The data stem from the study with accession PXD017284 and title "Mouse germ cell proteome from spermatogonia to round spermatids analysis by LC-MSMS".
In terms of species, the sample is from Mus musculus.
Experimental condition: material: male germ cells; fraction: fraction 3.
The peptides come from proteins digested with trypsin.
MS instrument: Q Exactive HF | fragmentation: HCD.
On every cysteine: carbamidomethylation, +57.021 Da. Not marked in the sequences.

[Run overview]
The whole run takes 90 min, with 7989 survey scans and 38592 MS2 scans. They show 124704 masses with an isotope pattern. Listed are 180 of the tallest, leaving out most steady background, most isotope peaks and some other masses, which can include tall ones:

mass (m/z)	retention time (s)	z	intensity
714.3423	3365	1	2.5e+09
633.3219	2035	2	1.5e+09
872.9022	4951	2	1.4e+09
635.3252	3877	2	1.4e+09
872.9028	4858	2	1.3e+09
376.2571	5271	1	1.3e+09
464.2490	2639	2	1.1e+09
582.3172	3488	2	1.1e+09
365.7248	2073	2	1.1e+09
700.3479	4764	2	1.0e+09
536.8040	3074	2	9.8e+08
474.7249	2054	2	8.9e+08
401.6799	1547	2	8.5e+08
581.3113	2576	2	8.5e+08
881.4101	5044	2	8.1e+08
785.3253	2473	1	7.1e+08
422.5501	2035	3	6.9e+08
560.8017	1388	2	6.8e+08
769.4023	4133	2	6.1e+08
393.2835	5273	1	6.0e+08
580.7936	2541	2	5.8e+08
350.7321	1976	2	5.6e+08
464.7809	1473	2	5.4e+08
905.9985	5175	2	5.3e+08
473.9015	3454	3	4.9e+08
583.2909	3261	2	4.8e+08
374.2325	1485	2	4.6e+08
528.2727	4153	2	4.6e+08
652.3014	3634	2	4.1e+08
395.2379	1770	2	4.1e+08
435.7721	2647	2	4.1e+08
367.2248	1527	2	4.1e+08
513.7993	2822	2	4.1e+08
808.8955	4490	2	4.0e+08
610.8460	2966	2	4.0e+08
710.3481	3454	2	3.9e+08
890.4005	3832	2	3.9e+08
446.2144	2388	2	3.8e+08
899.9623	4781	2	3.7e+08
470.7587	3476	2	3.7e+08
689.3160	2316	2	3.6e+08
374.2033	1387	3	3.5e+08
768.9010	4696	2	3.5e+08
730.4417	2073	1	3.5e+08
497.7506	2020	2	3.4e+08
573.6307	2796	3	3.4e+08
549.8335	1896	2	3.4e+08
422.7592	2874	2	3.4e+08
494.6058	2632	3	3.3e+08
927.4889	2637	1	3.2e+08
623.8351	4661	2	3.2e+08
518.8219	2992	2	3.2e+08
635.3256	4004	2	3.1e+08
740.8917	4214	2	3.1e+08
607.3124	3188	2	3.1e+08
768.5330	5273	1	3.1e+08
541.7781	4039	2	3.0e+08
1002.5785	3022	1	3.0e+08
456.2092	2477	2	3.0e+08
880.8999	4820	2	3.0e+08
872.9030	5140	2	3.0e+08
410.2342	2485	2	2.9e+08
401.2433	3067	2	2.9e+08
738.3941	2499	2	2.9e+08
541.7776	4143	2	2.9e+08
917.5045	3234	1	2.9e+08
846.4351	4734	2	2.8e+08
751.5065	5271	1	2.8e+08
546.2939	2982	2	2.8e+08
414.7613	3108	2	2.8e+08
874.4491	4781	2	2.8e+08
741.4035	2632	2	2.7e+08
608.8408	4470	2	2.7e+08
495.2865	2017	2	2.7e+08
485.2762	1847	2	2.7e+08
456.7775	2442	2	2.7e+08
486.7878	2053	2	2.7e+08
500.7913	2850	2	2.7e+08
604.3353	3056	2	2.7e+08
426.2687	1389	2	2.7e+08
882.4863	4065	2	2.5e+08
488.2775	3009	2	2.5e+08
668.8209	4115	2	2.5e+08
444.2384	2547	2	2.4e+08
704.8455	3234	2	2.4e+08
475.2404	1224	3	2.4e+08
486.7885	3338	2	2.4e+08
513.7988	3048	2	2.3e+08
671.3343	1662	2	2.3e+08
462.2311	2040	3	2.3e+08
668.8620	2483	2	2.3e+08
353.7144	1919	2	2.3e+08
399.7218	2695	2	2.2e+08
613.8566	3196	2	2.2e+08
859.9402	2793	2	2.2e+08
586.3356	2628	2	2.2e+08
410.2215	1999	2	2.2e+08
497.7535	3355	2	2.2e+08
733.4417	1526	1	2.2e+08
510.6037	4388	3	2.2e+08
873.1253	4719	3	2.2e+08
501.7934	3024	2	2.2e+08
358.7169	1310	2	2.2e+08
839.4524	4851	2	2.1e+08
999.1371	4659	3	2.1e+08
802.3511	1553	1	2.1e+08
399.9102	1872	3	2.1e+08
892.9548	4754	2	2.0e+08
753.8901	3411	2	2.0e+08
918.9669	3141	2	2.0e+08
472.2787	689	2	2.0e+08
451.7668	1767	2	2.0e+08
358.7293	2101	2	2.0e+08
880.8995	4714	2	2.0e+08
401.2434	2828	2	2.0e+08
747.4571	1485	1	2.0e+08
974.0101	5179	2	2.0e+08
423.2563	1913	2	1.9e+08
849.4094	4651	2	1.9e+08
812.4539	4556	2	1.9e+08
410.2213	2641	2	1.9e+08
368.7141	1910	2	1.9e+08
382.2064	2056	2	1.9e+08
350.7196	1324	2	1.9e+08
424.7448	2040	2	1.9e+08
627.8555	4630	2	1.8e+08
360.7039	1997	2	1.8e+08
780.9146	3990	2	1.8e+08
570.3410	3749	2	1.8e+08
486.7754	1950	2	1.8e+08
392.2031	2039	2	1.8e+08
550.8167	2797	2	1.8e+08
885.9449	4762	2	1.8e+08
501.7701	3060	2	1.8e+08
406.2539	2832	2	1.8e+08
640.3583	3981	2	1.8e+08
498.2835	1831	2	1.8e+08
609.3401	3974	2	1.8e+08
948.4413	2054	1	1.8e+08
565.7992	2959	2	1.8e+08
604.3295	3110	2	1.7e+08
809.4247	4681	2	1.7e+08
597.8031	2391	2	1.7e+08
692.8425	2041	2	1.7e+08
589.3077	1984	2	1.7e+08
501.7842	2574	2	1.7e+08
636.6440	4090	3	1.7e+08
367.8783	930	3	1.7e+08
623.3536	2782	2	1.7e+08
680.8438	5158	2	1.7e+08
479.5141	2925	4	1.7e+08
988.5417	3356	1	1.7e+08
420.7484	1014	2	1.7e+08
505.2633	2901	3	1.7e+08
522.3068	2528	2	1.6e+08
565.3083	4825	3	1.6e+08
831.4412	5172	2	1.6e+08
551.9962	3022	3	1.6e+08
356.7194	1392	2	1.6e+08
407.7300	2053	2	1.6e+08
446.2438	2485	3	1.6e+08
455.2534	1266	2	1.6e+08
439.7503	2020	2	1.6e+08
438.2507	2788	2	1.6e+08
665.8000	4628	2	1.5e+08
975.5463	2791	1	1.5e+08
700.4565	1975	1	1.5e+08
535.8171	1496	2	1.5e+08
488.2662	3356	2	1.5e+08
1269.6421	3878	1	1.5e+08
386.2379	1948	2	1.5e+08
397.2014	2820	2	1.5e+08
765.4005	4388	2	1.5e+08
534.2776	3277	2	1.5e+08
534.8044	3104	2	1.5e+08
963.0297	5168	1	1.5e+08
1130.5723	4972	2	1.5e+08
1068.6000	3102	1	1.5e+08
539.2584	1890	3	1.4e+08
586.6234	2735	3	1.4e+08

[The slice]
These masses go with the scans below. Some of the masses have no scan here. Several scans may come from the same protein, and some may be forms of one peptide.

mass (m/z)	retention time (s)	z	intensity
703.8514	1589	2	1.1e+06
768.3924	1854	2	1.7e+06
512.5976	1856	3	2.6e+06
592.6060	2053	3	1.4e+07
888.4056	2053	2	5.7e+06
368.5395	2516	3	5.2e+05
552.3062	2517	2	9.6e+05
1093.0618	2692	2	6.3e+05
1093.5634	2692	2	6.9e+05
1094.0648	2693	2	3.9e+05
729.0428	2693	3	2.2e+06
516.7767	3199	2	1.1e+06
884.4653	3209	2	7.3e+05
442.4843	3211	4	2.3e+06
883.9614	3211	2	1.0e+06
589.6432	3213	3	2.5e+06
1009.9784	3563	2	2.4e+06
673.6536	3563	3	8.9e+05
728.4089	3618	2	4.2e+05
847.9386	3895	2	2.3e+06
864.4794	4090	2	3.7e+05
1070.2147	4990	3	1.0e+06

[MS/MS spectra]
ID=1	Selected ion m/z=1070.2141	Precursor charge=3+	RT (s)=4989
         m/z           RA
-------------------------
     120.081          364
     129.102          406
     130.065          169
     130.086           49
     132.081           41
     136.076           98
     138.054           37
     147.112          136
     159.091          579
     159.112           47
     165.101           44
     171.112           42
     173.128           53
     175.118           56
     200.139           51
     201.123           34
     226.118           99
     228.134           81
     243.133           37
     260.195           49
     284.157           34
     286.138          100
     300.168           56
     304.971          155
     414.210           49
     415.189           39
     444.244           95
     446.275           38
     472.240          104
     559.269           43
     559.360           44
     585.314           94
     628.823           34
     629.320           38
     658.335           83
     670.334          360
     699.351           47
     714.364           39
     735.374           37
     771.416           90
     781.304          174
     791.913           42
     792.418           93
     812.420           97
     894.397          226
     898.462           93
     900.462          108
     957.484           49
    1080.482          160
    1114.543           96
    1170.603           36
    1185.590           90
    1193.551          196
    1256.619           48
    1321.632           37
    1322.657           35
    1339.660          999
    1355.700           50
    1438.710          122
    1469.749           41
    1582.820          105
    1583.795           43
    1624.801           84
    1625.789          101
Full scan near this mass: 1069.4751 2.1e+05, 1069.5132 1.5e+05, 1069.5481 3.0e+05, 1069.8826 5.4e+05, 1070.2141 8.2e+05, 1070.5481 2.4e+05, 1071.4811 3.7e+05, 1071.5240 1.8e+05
Ranking:
1. SVKEDVLEGLDAVNLWVPQSESHDIWIK selected as M+2 [99%]
Source protein: Serine-protein kinase ATM (Atm, Q62388)
Peak identities:
- 147.112: y1
- 260.195: y2
- 446.275: y3
- 559.360: y4
- 898.462: y7
- 1114.543: y9
- 1339.660: y11
- 670.334: y11++
- 1438.710: y12
- 1624.801: y13
- 444.244: b4
- 559.269: b5
- 658.335: b6
- 771.416: b7
- 900.462: b8
- 957.484: b9
- 1185.590: b11
- 1256.619: b12
- 628.823: b12++
- 1355.700: b13
- 1469.749: b14
- 735.374: b14++
- 1582.820: b15
- 791.913: b15++
- 129.102: y1-H2O
- 130.086: y1-NH3
- 1321.632: y11-H2O
- 159.112: a2
- 171.112: internal GL
- 200.139: internal NL-CO
- 226.118: internal PQ
- 228.134: internal NL
- 243.133: internal LE
- 286.138: internal GLD
- 300.168: internal LW
- 414.210: internal NLW
- 472.240: internal VKED
- 159.091: immonium W
- 629.320: b12++ M+1
- 792.418: b15++ M+1

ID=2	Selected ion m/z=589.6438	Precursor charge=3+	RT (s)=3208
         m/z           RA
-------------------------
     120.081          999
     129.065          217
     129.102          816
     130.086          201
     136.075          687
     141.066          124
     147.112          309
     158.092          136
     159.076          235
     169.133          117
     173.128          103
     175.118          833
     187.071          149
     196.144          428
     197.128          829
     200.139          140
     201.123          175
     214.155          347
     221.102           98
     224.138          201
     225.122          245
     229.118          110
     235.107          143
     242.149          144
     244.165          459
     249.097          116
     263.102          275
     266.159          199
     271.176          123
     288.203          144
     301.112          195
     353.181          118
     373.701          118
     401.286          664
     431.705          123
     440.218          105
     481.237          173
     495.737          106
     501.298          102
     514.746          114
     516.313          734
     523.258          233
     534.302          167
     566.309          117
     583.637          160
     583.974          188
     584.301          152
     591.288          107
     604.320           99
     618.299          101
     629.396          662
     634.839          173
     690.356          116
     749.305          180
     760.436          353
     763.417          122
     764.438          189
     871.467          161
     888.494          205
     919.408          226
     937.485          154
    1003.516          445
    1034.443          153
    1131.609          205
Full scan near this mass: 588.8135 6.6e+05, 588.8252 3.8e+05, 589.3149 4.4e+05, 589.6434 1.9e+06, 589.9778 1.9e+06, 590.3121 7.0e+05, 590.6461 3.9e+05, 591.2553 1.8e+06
Ranking:
1. QLEQHKDQMLDLLR [99%]
Source protein: Serine-protein kinase ATM (Atm, Q62388)
Peak identities:
- 175.118: y1
- 288.203: y2
- 401.286: y3
- 516.313: y4
- 629.396: y5
- 760.436: y6
- 888.494: y7
- 1003.516: y8
- 1131.609: y9
- 566.309: y9++
- 634.839: y10++
- 242.149: b2
- 440.218: b7++
- 158.092: y1-NH3
- 271.176: y2-NH3
- 871.467: y7-NH3
- 690.356: y11-NH3++
- 224.138: b2-H2O
- 225.122: b2-NH3
- 353.181: b3-H2O
- 481.237: b4-H2O
- 618.299: b5-H2O
- 373.701: b6-H2O++
- 431.705: b7-NH3++
- 495.737: b8-NH3++
- 214.155: a2
- 583.637: p-H2O+++
- 583.974: p-NH3+++
- 201.123: internal LD-CO
- 229.118: internal LD
- 266.159: internal HK
- 523.258: internal EQHK

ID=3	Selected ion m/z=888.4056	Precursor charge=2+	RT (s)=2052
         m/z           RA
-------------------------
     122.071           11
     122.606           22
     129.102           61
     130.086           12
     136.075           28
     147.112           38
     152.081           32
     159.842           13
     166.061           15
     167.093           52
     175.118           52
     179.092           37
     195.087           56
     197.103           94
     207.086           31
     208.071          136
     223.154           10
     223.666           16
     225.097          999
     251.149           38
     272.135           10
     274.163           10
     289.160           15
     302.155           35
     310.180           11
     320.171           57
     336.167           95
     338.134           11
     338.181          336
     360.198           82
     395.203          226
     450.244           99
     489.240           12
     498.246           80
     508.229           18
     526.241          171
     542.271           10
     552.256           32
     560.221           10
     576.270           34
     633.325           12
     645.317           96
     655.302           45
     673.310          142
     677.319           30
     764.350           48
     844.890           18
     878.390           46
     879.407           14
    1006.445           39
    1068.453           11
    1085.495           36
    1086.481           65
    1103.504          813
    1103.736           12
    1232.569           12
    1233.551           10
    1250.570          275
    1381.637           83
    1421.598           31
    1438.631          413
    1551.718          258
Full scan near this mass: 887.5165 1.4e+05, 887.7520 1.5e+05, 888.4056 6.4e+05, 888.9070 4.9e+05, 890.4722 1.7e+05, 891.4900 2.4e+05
Ranking:
1. SHLGMFPQNSTSEANR [99%]
Source protein: Peptidyl-tRNA hydrolase 2, mitochondrial (Ptrh2, Q8R2Y8)
Peak identities:
- 175.118: y1
- 289.160: y2
- 360.198: y3
- 489.240: y4
- 576.270: y5
- 677.319: y6
- 764.350: y7
- 878.390: y8
- 1006.445: y9
- 1103.504: y10
- 552.256: y10++
- 1250.570: y11
- 1438.631: y13
- 1551.718: y14
- 844.890: y15++
- 225.097: b2
- 338.181: b3
- 395.203: b4
- 526.241: b5
- 673.310: b6
- 272.135: y2-NH3
- 1085.495: y10-H2O
- 1086.481: y10-NH3
- 1232.569: y11-H2O
- 1233.551: y11-NH3
- 1421.598: y13-NH3
- 207.086: b2-H2O
- 320.171: b3-H2O
- 508.229: b5-H2O
- 655.302: b6-H2O
- 197.103: a2
- 498.246: a5
- 645.317: a6
- 879.407: p-H2O++
- 223.154: internal HL-CO
- 251.149: internal HL
- 302.155: internal LGM

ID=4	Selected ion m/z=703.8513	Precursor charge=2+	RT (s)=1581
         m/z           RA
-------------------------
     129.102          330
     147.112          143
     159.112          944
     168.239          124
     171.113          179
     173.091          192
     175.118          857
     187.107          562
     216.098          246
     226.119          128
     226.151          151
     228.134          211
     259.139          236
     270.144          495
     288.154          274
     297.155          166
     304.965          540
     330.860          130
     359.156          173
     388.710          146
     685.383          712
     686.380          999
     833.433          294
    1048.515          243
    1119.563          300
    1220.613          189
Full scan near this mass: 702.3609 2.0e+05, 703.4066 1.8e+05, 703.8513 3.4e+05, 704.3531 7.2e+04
Ranking:
1. SVTASQSHTVSFR [90%]
Source protein: Serine-protein kinase ATM (Atm, Q62388)
Peak identities:
- 175.118: y1
- 833.433: y7
- 1048.515: y9
- 1119.563: y10
- 1220.613: y11
- 187.107: b2
- 288.154: b3
- 270.144: b3-H2O
- 159.112: a2
- 173.091: internal TA
- 216.098: internal SQ

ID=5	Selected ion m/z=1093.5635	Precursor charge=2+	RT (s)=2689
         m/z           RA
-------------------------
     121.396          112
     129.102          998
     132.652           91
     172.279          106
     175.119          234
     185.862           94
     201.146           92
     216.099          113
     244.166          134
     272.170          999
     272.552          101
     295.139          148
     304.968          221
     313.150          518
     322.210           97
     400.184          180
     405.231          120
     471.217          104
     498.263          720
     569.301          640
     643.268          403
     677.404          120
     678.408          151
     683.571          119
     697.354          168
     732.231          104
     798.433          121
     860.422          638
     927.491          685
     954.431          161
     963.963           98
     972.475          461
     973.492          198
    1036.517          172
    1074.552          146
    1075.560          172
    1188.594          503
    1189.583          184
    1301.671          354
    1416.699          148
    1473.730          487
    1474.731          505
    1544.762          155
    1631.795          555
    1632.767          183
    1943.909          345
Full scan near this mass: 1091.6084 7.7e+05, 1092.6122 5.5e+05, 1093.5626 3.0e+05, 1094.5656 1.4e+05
Ranking:
1. IKPSQSAGDINTIYQAPEPR selected as M+1 [99%]
Source protein: Mitogen-activated protein kinase kinase kinase 3 (Map3k3, Q61084)
Peak identities:
- 175.119: y1
- 272.170: y2
- 498.263: y4
- 569.301: y5
- 697.354: y6
- 860.422: y7
- 973.492: y8
- 1074.552: y9
- 1188.594: y10
- 1301.671: y11
- 1416.699: y12
- 1473.730: y13
- 1544.762: y14
- 1631.795: y15
- 972.475: y18++
- 1036.517: y19++
- 963.963: y18-NH3++
- 322.210: b3-NH3
- 216.099: internal SQ
- 295.139: internal PSQ-H2O
- 313.150: internal PSQ
- 471.217: internal PSQSA
- 1075.560: y9 M+1
- 1474.731: y13 M+1

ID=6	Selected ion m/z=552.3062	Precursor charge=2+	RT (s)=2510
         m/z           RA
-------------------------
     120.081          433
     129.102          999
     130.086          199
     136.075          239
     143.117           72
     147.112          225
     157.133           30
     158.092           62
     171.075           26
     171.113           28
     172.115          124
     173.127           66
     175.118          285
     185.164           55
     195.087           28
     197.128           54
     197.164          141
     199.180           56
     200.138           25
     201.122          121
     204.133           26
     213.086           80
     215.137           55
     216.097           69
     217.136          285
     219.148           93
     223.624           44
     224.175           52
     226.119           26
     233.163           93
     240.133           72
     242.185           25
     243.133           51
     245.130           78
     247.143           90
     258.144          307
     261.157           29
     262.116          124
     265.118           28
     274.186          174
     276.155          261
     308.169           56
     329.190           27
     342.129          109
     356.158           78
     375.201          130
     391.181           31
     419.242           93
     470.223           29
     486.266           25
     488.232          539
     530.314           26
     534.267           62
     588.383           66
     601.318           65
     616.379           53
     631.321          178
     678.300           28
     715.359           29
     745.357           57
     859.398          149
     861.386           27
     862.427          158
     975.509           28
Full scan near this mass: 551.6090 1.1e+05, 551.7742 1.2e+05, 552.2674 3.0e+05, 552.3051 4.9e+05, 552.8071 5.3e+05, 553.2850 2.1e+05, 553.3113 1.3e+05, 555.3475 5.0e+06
Ranking:
1. KIFNIPDEK [99%]
Source protein: Ubiquitin carboxyl-terminal hydrolase 15 (Usp15, Q8R5H1)
Peak identities:
- 147.112: y1
- 276.155: y2
- 391.181: y3
- 488.232: y4
- 601.318: y5
- 715.359: y6
- 862.427: y7
- 975.509: y8
- 242.185: b2
- 616.379: b5
- 129.102: y1-H2O
- 130.086: y1-NH3
- 258.144: y2-H2O
- 470.223: y4-H2O
- 224.175: b2-H2O
- 486.266: b4-NH3
- 588.383: a5
- 342.129: internal PDE
- 375.201: internal IFN
- 120.081: immonium F

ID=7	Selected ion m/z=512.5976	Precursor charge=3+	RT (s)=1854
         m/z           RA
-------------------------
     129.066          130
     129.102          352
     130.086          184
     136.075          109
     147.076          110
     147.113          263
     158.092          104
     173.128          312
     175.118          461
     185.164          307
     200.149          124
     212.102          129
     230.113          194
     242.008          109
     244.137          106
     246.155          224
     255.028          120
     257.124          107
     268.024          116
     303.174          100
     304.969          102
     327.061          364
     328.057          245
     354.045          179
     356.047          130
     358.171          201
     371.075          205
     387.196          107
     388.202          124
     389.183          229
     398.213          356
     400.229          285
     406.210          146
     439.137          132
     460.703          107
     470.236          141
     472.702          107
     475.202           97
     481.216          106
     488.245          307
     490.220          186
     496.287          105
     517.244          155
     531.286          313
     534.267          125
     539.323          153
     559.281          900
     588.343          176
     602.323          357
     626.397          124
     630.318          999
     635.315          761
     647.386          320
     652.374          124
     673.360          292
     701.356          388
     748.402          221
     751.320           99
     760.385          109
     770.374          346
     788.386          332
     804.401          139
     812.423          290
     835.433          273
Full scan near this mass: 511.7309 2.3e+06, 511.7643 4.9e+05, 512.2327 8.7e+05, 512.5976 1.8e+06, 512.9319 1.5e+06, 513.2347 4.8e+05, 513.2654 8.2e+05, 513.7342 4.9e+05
Ranking:
1. RTETAAASLTQQMK [99%]
Source protein: Centrosomal protein of 55 kDa (Cep55, Q8BT07)
Peak identities:
- 147.113: y1
- 406.210: y3
- 534.267: y4
- 635.315: y5
- 748.402: y6
- 835.433: y7
- 387.196: b3
- 488.245: b4
- 559.281: b5
- 630.318: b6
- 701.356: b7
- 788.386: b8
- 129.102: y1-H2O
- 130.086: y1-NH3
- 388.202: y3-H2O
- 389.183: y3-NH3
- 517.244: y4-NH3
- 470.236: b4-H2O
- 770.374: b8-H2O
- 531.286: a5
- 602.323: a6
- 673.360: a7
- 212.102: internal TQ-H2O
- 230.113: internal TQ
- 257.124: internal QQ
- 358.171: internal TQQ

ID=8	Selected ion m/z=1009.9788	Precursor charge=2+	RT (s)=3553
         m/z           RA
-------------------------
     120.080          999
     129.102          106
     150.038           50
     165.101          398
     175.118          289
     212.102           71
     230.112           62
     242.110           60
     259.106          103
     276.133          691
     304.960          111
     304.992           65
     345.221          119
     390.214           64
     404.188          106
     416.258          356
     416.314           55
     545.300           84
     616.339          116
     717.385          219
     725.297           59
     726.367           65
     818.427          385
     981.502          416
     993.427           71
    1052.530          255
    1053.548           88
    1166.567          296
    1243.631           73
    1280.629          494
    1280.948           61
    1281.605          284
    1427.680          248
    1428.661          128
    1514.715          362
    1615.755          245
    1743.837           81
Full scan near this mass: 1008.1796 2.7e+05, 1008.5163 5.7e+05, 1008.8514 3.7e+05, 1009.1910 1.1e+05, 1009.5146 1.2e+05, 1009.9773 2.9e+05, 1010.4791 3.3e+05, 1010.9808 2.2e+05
Ranking:
1. FQQTSFNNAYTTAEAGIR [99%]
Source protein: Serine-protein kinase ATM (Atm, Q62388)
Peak identities:
- 175.118: y1
- 345.221: y3
- 416.258: y4
- 545.300: y5
- 616.339: y6
- 717.385: y7
- 818.427: y8
- 981.502: y9
- 1052.530: y10
- 1166.567: y11
- 1280.629: y12
- 1427.680: y13
- 1514.715: y14
- 1615.755: y15
- 1743.837: y16
- 276.133: b2
- 404.188: b3
- 259.106: b2-NH3
- 212.102: internal QT-H2O
- 230.112: internal QT
- 120.080: immonium F

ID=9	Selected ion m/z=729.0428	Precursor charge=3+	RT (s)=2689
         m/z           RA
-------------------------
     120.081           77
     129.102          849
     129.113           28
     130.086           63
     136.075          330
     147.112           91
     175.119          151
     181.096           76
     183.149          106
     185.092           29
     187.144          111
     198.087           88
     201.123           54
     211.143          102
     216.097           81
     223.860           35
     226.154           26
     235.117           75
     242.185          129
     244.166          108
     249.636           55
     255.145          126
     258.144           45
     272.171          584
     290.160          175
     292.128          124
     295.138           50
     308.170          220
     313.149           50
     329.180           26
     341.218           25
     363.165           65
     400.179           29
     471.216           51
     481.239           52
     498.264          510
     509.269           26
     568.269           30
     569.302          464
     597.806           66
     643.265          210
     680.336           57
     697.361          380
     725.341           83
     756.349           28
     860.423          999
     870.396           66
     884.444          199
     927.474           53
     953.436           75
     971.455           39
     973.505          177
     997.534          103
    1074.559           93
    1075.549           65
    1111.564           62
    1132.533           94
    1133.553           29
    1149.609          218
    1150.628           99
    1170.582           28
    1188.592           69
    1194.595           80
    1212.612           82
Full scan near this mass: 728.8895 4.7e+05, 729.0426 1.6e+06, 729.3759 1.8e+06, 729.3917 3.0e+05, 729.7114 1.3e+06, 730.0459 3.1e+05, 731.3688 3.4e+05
Ranking:
1. IKPSQSAGDINTIYQAPEPR [99%]
Source protein: Mitogen-activated protein kinase kinase kinase 3 (Map3k3, Q61084)
Peak identities:
- 175.119: y1
- 272.171: y2
- 498.264: y4
- 249.636: y4++
- 569.302: y5
- 697.361: y6
- 860.423: y7
- 973.505: y8
- 1074.559: y9
- 1188.592: y10
- 242.185: b2
- 884.444: b9
- 997.534: b10
- 1111.564: b11
- 1212.612: b12
- 255.145: y2-NH3
- 481.239: y4-NH3
- 680.336: y6-NH3
- 1170.582: y10-H2O
- 1194.595: b12-H2O
- 597.806: b12-H2O++
- 185.092: internal PS
- 198.087: internal SQ-H2O
- 216.097: internal SQ
- 226.154: internal KP
- 292.128: internal YQ
- 295.138: internal PSQ-H2O
- 313.149: internal PSQ
- 329.180: internal INT
- 363.165: internal YQA
- 400.179: internal PSQS
- 471.216: internal PSQSA
- 129.113: immonium R
- 136.075: immonium Y

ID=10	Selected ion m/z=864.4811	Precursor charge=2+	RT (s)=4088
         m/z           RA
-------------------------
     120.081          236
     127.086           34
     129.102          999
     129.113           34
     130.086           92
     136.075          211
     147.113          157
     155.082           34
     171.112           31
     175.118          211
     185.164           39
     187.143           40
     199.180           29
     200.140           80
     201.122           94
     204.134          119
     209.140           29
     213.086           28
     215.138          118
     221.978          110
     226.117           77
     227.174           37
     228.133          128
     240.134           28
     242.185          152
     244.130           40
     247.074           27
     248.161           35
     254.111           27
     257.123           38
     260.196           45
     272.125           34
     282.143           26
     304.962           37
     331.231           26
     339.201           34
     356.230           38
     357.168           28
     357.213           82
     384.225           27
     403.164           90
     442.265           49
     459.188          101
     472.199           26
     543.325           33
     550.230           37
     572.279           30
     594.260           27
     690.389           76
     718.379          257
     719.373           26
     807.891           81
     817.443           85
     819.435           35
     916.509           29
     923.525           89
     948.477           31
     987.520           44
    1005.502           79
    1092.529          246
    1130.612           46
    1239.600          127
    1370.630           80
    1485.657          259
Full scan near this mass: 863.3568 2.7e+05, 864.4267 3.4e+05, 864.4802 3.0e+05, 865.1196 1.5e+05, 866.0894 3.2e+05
Ranking:
1. LKNLEDVVVPTMEIK [99%]
Source protein: Serine-protein kinase ATM (Atm, Q62388)
Peak identities:
- 147.113: y1
- 260.196: y2
- 718.379: y6
- 817.443: y7
- 916.509: y8
- 1130.612: y10
- 242.185: b2
- 356.230: b3
- 129.102: y1-H2O
- 130.086: y1-NH3
- 339.201: b3-NH3

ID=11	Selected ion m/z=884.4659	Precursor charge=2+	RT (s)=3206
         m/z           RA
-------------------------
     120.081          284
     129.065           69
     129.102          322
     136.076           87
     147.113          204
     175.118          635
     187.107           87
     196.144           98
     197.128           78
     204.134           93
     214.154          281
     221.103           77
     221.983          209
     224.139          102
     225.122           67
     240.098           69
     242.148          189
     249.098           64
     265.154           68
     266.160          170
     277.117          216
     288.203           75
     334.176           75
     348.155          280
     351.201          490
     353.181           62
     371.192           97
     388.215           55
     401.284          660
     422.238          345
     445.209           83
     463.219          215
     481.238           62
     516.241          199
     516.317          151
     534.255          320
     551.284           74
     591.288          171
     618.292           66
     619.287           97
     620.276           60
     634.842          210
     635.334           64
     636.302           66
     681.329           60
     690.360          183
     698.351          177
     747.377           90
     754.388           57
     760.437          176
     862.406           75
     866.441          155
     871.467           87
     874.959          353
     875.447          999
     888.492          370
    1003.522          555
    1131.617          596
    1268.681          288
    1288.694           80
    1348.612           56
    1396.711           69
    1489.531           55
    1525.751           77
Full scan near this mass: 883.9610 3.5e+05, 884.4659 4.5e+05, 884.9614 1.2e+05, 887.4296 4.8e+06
Ranking:
1. QLEQHKDQMLDLLR selected as M+1 [99%]
Source protein: Serine-protein kinase ATM (Atm, Q62388)
Peak identities:
- 175.118: y1
- 288.203: y2
- 401.284: y3
- 516.317: y4
- 760.437: y6
- 888.492: y7
- 1003.522: y8
- 1131.617: y9
- 1268.681: y10
- 634.842: y10++
- 1396.711: y11
- 1525.751: y12
- 242.148: b2
- 371.192: b3
- 636.302: b5
- 871.467: y7-NH3
- 690.360: y11-NH3++
- 754.388: y12-H2O++
- 224.139: b2-H2O
- 225.122: b2-NH3
- 353.181: b3-H2O
- 481.238: b4-H2O
- 618.292: b5-H2O
- 619.287: b5-NH3
- 747.377: b6-NH3
- 862.406: b7-NH3
- 1348.612: b11-H2O
- 214.154: a2
- 874.959: p-H2O++
- 875.447: p-NH3++
- 266.160: internal HK

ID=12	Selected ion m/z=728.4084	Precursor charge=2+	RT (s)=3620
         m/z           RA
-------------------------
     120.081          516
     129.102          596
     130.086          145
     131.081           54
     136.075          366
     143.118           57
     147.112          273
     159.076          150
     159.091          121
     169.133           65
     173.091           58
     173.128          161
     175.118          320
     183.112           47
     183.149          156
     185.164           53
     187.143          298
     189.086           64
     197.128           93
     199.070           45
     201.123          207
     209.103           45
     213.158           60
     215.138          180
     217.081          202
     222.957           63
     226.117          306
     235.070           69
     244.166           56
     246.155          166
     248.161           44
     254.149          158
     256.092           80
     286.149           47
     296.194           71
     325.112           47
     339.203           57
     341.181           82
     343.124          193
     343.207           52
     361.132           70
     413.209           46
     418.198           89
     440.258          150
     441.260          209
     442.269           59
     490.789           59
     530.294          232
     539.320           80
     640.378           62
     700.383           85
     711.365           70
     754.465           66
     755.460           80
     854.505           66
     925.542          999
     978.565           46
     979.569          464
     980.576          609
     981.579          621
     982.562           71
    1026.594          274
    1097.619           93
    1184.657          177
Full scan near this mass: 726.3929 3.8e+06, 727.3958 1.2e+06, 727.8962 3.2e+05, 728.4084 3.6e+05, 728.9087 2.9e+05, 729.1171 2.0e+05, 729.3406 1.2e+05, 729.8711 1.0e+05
Ranking:
1. ASLSATPVVLVGDRA [99%]
Source protein: MAP kinase-interacting serine/threonine-protein kinase 2 (Mknk2, Q8CDB0)
Peak identities:
- 246.155: y2
- 418.198: y4
- 925.542: y9
- 1026.594: y10
- 1097.619: y11
- 1184.657: y12
- 159.076: b2
- 640.378: y13-H2O++
- 254.149: b3-H2O
- 341.181: b4-H2O
- 131.081: a2
- 244.166: a3
- 296.194: internal PVV

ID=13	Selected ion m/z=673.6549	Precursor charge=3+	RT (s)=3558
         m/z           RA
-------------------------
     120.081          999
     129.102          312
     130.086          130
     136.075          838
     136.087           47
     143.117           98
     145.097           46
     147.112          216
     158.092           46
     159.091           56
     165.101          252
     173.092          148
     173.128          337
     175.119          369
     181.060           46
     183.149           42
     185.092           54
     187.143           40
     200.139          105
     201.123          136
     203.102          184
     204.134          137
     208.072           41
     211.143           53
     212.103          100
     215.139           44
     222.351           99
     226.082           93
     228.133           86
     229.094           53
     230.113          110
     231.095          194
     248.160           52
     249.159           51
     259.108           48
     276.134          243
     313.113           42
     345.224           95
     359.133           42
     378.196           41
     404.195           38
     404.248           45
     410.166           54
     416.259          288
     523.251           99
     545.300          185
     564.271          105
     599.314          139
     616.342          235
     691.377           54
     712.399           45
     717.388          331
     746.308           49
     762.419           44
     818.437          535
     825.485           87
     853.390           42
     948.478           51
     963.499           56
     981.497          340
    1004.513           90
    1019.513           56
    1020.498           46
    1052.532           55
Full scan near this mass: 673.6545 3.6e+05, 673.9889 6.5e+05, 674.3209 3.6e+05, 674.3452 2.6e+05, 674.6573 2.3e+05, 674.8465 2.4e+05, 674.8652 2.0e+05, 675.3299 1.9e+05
Same neutral mass as scan 8, in a different charge state and at about the same time. Recurring here: scan 8's y3, y4, y5, y6, y7, y8, y9 and y10.
Ranking:
1. FQQTSFNNAYTTAEAGIR [99%]
Source protein: Serine-protein kinase ATM (Atm, Q62388)
Peak identities:
- 175.119: y1
- 345.224: y3
- 416.259: y4
- 545.300: y5
- 616.342: y6
- 717.388: y7
- 818.437: y8
- 981.497: y9
- 1052.532: y10
- 276.134: b2
- 404.195: b3
- 853.390: b7
- 158.092: y1-NH3
- 599.314: y6-NH3
- 963.499: y9-H2O
- 259.108: b2-NH3
- 145.097: internal TA-CO
- 173.092: internal TA
- 185.092: internal TT-H2O
- 203.102: internal TT
- 212.103: internal QT-H2O
- 229.094: internal NN
- 230.113: internal QT
- 120.081: immonium F
- 136.075: immonium Y

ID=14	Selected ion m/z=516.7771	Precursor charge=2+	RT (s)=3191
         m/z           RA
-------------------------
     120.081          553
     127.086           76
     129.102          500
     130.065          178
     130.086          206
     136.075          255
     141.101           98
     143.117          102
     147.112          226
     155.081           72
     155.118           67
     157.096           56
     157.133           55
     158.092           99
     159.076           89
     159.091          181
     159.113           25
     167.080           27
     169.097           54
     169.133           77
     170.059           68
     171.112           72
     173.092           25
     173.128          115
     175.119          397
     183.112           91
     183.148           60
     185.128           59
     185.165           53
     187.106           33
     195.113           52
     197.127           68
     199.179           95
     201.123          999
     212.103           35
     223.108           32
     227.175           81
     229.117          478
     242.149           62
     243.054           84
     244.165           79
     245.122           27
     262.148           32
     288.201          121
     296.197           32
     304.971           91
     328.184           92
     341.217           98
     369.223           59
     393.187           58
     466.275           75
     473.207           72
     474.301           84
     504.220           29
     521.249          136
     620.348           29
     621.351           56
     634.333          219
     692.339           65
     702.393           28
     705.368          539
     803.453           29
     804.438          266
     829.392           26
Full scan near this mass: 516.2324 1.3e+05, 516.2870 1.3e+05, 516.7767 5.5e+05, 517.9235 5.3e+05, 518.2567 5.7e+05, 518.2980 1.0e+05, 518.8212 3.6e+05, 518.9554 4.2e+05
Ranking:
1. DLVALQMSR [99%]
Source protein: Mitogen-activated protein kinase kinase kinase 3 (Map3k3, Q61084)
Peak identities:
- 175.119: y1
- 262.148: y2
- 393.187: y3
- 521.249: y4
- 634.333: y5
- 705.368: y6
- 804.438: y7
- 229.117: b2
- 328.184: b3
- 158.092: y1-NH3
- 245.122: y2-NH3
- 504.220: y4-NH3
- 201.123: a2
- 143.117: internal VA-CO
- 157.133: internal AL-CO
- 171.112: internal VA
- 185.128: internal AL
- 242.149: internal LQ

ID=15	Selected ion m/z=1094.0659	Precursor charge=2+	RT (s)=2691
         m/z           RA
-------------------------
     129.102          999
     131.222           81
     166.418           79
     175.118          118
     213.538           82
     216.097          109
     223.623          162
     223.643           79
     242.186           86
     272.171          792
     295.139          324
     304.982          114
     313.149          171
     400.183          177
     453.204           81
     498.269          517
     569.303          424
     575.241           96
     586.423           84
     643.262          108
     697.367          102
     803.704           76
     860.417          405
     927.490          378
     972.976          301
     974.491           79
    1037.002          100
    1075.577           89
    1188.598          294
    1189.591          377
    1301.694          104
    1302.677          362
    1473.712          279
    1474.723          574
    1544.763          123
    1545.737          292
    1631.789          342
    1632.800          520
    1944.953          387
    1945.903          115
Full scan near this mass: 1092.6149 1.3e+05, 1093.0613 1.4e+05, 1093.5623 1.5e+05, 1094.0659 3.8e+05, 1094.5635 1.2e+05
Ranking:
1. IKPSQSAGDINTIYQAPEPR selected as M+2 [95%]
Source protein: Mitogen-activated protein kinase kinase kinase 3 (Map3k3, Q61084)
Peak identities:
- 175.118: y1
- 272.171: y2
- 498.269: y4
- 569.303: y5
- 697.367: y6
- 860.417: y7
- 1188.598: y10
- 1301.694: y11
- 1473.712: y13
- 1544.763: y14
- 1631.789: y15
- 242.186: b2
- 216.097: internal SAG
- 295.139: internal PSQ-H2O
- 313.149: internal PSQ
- 400.183: internal PSQS
- 1474.723: y13 M+1
- 1632.800: y15 M+1

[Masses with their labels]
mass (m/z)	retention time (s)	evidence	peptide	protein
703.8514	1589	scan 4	SVTASQSHTVSFR	Atm
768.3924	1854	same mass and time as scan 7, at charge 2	RTETAAASLTQQMK	Cep55
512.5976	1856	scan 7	RTETAAASLTQQMK	Cep55
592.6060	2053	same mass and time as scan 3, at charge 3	SHLGMFPQNSTSEANR	Ptrh2
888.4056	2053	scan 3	SHLGMFPQNSTSEANR	Ptrh2
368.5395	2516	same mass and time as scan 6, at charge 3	KIFNIPDEK	Usp15
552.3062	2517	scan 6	KIFNIPDEK	Usp15
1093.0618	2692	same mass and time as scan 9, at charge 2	IKPSQSAGDINTIYQAPEPR	Map3k3
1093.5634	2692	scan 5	IKPSQSAGDINTIYQAPEPR selected as M+1	Map3k3
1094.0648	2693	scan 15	IKPSQSAGDINTIYQAPEPR selected as M+2	Map3k3
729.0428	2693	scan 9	IKPSQSAGDINTIYQAPEPR	Map3k3
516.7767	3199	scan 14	DLVALQMSR	Map3k3
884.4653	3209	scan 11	QLEQHKDQMLDLLR selected as M+1	Atm
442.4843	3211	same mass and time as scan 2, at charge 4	QLEQHKDQMLDLLR	Atm
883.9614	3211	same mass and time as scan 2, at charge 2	QLEQHKDQMLDLLR	Atm
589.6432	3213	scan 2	QLEQHKDQMLDLLR	Atm
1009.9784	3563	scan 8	FQQTSFNNAYTTAEAGIR	Atm
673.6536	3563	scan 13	FQQTSFNNAYTTAEAGIR	Atm
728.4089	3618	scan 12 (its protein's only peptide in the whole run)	ASLSATPVVLVGDRA	Mknk2 (rests on one peptide)
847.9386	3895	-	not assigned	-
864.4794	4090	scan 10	LKNLEDVVVPTMEIK	Atm
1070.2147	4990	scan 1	SVKEDVLEGLDAVNLWVPQSESHDIWIK selected as M+2	Atm

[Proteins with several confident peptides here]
- Scans 1, 2, 4, 8, 10, 11 and 13: 5 peptides of Serine-protein kinase ATM (Atm, Q62388). These scans cover residues 909-921, 1118-1135, 1626-1639, 1786-1813 and 2666-2680 of its 3066 residues.
- Scans 5, 9, 14 and 15: 2 peptides of Mitogen-activated protein kinase kinase kinase 3 (Map3k3, Q61084). These scans cover residues 13-21 and 142-161 of its 626 residues.